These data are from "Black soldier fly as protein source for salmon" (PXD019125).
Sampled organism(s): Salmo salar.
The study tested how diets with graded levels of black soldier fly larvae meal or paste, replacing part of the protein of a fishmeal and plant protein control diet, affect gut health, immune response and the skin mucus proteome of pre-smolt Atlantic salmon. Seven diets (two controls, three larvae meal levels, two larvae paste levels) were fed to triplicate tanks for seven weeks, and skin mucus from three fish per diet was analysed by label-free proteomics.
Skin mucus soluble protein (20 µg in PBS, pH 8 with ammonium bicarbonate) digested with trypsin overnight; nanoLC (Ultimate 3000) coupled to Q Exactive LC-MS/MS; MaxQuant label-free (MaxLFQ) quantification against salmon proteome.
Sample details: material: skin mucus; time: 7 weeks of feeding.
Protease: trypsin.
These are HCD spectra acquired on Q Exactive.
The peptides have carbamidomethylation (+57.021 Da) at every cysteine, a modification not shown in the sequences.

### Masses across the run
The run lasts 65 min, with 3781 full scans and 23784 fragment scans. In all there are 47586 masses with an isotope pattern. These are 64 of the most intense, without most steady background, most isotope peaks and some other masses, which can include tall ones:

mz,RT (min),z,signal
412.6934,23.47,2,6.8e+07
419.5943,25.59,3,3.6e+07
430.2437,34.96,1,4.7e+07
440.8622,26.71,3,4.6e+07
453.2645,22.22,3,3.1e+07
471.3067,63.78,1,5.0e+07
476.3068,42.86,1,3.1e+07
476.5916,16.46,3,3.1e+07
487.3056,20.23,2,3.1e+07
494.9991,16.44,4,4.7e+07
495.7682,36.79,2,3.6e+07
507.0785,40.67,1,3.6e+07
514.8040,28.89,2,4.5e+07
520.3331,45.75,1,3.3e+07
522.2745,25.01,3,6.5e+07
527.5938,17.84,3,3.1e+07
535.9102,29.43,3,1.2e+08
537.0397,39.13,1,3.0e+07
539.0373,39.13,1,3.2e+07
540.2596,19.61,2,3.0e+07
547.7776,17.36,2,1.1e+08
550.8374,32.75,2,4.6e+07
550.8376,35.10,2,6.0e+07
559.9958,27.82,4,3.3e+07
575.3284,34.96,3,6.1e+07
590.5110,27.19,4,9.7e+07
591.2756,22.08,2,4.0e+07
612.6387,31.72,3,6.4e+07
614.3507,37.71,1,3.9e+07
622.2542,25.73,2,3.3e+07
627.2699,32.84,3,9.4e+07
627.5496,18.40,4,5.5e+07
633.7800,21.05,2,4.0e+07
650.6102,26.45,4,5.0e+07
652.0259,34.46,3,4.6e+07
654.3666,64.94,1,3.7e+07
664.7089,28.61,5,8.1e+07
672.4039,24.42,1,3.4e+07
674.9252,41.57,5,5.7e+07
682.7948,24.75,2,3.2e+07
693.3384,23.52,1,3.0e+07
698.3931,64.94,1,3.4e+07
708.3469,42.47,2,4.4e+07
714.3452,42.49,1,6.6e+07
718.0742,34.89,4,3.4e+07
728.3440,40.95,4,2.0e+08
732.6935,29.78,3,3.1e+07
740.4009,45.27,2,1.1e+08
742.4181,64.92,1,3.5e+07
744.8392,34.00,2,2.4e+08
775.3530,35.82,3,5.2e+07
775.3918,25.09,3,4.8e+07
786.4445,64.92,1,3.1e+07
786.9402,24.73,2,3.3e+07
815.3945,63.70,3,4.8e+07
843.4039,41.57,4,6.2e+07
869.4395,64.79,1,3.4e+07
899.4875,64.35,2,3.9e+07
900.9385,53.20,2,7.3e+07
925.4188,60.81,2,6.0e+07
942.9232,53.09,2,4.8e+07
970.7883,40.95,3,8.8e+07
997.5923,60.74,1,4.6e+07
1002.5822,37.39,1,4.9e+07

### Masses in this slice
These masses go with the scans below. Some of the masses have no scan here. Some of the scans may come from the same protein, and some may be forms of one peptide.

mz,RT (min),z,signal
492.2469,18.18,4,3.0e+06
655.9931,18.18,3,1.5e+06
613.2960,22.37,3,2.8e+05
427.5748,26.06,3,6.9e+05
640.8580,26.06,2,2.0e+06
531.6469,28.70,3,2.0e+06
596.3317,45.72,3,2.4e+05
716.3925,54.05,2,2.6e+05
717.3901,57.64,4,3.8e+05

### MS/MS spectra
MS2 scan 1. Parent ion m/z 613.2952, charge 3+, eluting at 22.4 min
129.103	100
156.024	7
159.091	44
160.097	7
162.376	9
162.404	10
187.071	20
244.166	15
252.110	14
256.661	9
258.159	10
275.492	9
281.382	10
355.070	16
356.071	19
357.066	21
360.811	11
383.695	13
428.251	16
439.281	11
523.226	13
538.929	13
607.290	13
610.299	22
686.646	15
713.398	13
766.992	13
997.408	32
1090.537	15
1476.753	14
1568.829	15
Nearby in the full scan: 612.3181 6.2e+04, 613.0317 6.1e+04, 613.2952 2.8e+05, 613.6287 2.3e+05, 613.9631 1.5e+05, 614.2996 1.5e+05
Likeliest peptide: KGEIWVDEDGVDHNPK (prob. 90%)
Protein: Uncharacterized protein (LOC106564722, A0A1S3L6B1)
What each peak is:
129.103 y1-H2O
159.091 immonium W
160.097 immonium W isotope
244.166 y2
383.695 y7^2+
428.251 b4
607.290 p-H2O^3+
610.299 y5
713.398 b6

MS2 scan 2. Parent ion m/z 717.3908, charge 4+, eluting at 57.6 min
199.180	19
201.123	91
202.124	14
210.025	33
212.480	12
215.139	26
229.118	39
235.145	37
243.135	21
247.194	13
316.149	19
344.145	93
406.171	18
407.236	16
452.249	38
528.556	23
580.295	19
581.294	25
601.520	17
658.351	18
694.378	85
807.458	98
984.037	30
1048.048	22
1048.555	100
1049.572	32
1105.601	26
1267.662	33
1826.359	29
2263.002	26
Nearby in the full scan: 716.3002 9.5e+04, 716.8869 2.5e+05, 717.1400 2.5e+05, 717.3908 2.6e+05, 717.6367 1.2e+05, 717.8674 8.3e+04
Likeliest peptide: ISLDDLIEGSQLKKGESMLILEGTFK isolated at M+2 (prob. 85%)
Protein: Uncharacterized protein (LOC106564722, A0A1S3L6B1)
What each peak is:
201.123 b2
316.149 internal SLD
344.145 internal LDD
452.249 y4
581.294 y5
694.378 y6
807.458 y7
1048.048 y19^2+
1048.555 y19^2+ isotope
1267.662 y11

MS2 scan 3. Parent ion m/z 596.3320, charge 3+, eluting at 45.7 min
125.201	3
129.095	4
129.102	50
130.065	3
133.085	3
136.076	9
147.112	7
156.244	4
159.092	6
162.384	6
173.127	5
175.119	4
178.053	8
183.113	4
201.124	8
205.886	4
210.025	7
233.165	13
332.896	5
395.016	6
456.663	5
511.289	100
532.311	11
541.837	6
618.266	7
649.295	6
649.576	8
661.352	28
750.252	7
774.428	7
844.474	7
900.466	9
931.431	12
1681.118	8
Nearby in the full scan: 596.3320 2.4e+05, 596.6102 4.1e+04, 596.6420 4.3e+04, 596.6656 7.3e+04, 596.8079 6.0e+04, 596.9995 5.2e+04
Likeliest peptide: VEKISLDDLIEGSQLK (prob. 90%)
Protein: Uncharacterized protein (LOC106564722, A0A1S3L6B1)
What each peak is:
129.102 y1-H2O
147.112 y1
201.124 a2
532.311 y5
661.352 y6
774.428 y7
844.474 y15^2+
900.466 b8

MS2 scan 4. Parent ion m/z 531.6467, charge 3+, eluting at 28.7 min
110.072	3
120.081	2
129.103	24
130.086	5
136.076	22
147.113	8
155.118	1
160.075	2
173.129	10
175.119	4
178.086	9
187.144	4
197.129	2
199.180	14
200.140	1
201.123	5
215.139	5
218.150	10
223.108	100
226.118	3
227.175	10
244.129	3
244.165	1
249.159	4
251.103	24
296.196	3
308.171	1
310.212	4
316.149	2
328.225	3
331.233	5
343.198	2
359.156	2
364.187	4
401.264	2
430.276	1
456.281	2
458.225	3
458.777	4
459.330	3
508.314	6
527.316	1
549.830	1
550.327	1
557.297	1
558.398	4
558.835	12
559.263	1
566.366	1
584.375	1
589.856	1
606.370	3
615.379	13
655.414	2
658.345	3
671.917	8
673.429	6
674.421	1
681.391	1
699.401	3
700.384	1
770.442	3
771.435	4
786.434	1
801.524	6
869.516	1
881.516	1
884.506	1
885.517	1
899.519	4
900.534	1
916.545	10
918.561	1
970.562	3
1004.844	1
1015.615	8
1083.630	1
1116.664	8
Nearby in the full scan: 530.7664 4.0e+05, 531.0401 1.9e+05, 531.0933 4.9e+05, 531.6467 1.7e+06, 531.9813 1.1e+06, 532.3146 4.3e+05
Likeliest peptide: SYILTVDKDVKLAK (prob. 99%)
Protein: Uncharacterized protein (LOC106564722, A0A1S3L6B1)
What each peak is:
129.103 y1-H2O
130.086 y1-NH3
136.076 immonium Y
147.113 y1
187.144 internal LT-CO
197.129 internal LT-H2O
199.180 internal IL-CO
200.140 y2-H2O
201.123 y2-NH3
215.139 internal LT
218.150 y2
223.108 a2
227.175 internal IL
244.129 internal DK
251.103 b2
310.212 internal ILT-H2O
316.149 internal TVD
328.225 internal ILT
331.233 y3
343.198 internal VDK
359.156 internal DKD
364.187 b3
401.264 y7^2+
456.281 internal DVKL
458.225 internal VDKD
458.777 y8^2+
459.330 y4
508.314 y9^2+
549.830 y10-H2O^2+
550.327 y10-NH3^2+
558.398 y5
558.835 y10^2+
606.370 y11-H2O^2+
615.379 y11^2+
655.414 y6-H2O
671.917 y12^2+
673.429 y6
801.524 y7
899.519 y8-NH3
916.545 y8
1015.615 y9
1116.664 y10

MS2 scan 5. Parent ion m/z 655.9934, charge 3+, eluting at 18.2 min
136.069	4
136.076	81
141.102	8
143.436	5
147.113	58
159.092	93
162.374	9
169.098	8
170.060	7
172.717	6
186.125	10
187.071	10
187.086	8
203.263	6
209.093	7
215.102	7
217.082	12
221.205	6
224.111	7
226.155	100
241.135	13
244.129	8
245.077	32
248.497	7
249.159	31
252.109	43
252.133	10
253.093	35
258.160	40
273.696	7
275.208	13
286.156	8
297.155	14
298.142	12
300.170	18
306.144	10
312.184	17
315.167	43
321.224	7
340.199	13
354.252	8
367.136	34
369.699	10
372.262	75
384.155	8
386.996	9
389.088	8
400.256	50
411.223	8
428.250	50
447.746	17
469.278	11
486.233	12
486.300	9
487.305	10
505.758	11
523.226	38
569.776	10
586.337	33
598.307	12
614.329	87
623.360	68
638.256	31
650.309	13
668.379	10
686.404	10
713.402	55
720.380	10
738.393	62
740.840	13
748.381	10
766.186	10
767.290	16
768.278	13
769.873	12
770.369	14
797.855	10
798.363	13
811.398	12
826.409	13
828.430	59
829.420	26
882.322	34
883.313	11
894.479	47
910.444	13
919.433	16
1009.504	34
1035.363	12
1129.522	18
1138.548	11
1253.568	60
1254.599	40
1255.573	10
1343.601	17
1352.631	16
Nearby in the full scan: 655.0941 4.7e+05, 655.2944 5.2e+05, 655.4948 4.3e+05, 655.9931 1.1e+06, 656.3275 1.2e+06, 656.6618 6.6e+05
Against scan 1, the neutral mass is about 128.09 Da heavier. Recurring here: that scan's b4 and b6. Shifted by that mass, divided by the ion's charge: that scan's y2 to 372.262 (y3 here), y5 to 738.393 (y6 here), y7^2+ to 447.746 (y8^2+ here).
Likeliest peptide: KGEIWVDEDGVDHNPKK (prob. 99%)
Protein: Uncharacterized protein (LOC106564722, A0A1S3L6B1)
What each peak is:
147.113 y1
159.092 immonium W
169.098 b2-NH3
186.125 b2
187.071 internal GE
215.102 internal VD
217.082 internal DE-CO
226.155 internal PK
245.077 internal DE
252.109 internal HN
253.093 internal DH
258.160 internal WV-CO
275.208 y2
286.156 internal WV
297.155 b3-H2O
298.142 b3-NH3
300.170 internal IW
312.184 y5^2+
315.167 b3
340.199 internal NPK
354.252 y3-H2O
367.136 internal DHN
369.699 y6^2+
372.262 y3
400.256 a4
411.223 b4-NH3
428.250 b4
447.746 y8^2+
469.278 y4-NH3
486.233 internal GEIW
486.300 y4
569.776 y10^2+
586.337 a5
614.329 b5
623.360 y5
650.309 p-NH3^3+
713.402 b6
720.380 y6-H2O
738.393 y6
740.840 b13^2+
769.873 y13^2+
770.369 y13^2+ isotope
797.855 b14^2+
798.363 b14^2+ isotope
811.398 b7-NH3
826.409 y14^2+
828.430 b7
894.479 y8
910.444 b16^2+
919.433 y16^2+
1009.504 y9
1129.522 b10
1138.548 y10
1253.568 y11
1343.601 b12
1352.631 y12

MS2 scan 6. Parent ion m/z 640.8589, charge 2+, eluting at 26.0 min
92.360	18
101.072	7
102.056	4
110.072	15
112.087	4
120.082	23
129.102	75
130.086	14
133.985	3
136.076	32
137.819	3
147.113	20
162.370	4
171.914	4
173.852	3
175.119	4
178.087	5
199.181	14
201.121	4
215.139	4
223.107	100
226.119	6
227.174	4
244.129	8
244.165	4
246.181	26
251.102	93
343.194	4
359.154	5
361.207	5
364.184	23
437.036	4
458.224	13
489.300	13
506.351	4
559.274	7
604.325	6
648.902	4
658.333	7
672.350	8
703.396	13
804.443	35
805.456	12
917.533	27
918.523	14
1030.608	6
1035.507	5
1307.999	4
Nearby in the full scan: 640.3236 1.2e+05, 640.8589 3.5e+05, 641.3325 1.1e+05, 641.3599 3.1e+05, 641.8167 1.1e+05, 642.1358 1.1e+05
Relative to scan 4, the neutral mass is about 312.22 Da lighter. Shared peaks include that scan's b2, b3 and y1. Shifted by that mass: that scan's y5 to 246.181 (y2 here), y6 to 361.207 (y3 here), y7 to 489.300 (y4 here), y8 to 604.325 (y5 here), y9 to 703.396 (y6 here).
Likeliest peptide: SYILTVDKDVK (prob. 99%)
Protein: Uncharacterized protein (LOC106564722, A0A1S3L6B1)
What each peak is:
129.102 y1-H2O
130.086 y1-NH3
136.076 immonium Y
147.113 y1
199.181 internal IL-CO
201.121 internal TV
215.139 internal LT
223.107 a2
227.174 internal IL
244.129 internal DK
246.181 y2
251.102 b2
343.194 y3-H2O
359.154 internal DKD
361.207 y3
364.184 b3
458.224 internal VDKD
489.300 y4
604.325 y5
703.396 y6
804.443 y7
917.533 y8
1030.608 y9

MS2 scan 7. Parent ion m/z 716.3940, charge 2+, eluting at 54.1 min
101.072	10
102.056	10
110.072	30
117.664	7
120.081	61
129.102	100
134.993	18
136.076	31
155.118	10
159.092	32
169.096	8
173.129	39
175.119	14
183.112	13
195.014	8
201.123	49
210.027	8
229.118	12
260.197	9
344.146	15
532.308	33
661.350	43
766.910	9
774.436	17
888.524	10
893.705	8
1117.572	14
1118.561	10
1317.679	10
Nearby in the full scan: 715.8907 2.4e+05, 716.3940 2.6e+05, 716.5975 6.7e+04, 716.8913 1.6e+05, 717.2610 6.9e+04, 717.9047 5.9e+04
Likeliest peptide: ISLDDLIEGSQLK isolated at M+1 (prob. 99%)
Protein: Uncharacterized protein (LOC106564722, A0A1S3L6B1)
What each peak is:
101.072 immonium Q
102.056 immonium E
129.102 y1-H2O
173.129 a2
183.112 b2-H2O
201.123 b2
260.197 y2
344.146 internal LDD
532.308 y5
661.350 y6
774.436 y7
1117.572 y10
1317.679 y12

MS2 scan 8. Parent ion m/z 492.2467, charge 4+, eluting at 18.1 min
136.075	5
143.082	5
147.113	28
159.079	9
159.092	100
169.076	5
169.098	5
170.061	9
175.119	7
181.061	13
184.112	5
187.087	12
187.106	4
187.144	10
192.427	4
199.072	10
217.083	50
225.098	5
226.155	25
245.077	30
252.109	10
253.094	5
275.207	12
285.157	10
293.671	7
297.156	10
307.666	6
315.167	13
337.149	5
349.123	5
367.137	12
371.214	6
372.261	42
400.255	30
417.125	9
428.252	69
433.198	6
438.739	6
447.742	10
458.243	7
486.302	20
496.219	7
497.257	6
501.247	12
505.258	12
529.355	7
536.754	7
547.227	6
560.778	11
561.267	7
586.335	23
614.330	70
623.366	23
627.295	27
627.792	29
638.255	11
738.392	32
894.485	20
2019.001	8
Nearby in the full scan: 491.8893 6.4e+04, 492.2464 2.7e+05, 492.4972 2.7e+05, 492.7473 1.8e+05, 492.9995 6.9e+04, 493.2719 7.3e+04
The same neutral mass as scan 5, at another charge and at about the same time. Recurring here: scan 5's y1, y2, y3, y4, y5, y6, y8 and y8^2+.
Likeliest peptide: KGEIWVDEDGVDHNPKK (prob. 99%)
Protein: Uncharacterized protein (LOC106564722, A0A1S3L6B1)
What each peak is:
147.113 y1
159.092 immonium W
169.098 b2-NH3
217.083 internal DE-CO
225.098 internal DH-CO
226.155 internal PK
245.077 internal DE
252.109 internal HN
253.094 internal DH
275.207 y2
297.156 b3-H2O
307.666 b5^2+
315.167 b3
367.137 internal DHN
372.261 y3
400.255 a4
417.125 internal DEDG
428.252 b4
438.739 y8-H2O^2+
447.742 y8^2+
486.302 y4
505.258 y9^2+
536.754 b9^2+
560.778 y10-H2O^2+
561.267 y10-NH3^2+
586.335 a5
614.330 b5
623.366 y5
627.295 y11^2+
627.792 y11^2+ isotope
738.392 y6
894.485 y8

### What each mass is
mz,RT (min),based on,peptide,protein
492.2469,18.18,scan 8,KGEIWVDEDGVDHNPKK,Uncharacterized protein (A0A1S3L6B1)
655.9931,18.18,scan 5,KGEIWVDEDGVDHNPKK,Uncharacterized protein (A0A1S3L6B1)
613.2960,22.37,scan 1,KGEIWVDEDGVDHNPK,Uncharacterized protein (A0A1S3L6B1)
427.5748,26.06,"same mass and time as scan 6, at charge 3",SYILTVDKDVK,Uncharacterized protein (A0A1S3L6B1)
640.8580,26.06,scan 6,SYILTVDKDVK,Uncharacterized protein (A0A1S3L6B1)
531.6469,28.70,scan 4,SYILTVDKDVKLAK,Uncharacterized protein (A0A1S3L6B1)
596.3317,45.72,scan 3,VEKISLDDLIEGSQLK,Uncharacterized protein (A0A1S3L6B1)
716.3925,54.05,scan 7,ISLDDLIEGSQLK isolated at M+1,Uncharacterized protein (A0A1S3L6B1)
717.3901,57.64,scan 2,ISLDDLIEGSQLKKGESMLILEGTFK isolated at M+2,Uncharacterized protein (A0A1S3L6B1)

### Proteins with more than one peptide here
- Scans 1, 2, 3, 4, 5, 6, 7 and 8: 7 peptides of Uncharacterized protein (LOC106564722, A0A1S3L6B1). These scans cover residues 172-200 and 246-276 of its 276 residues.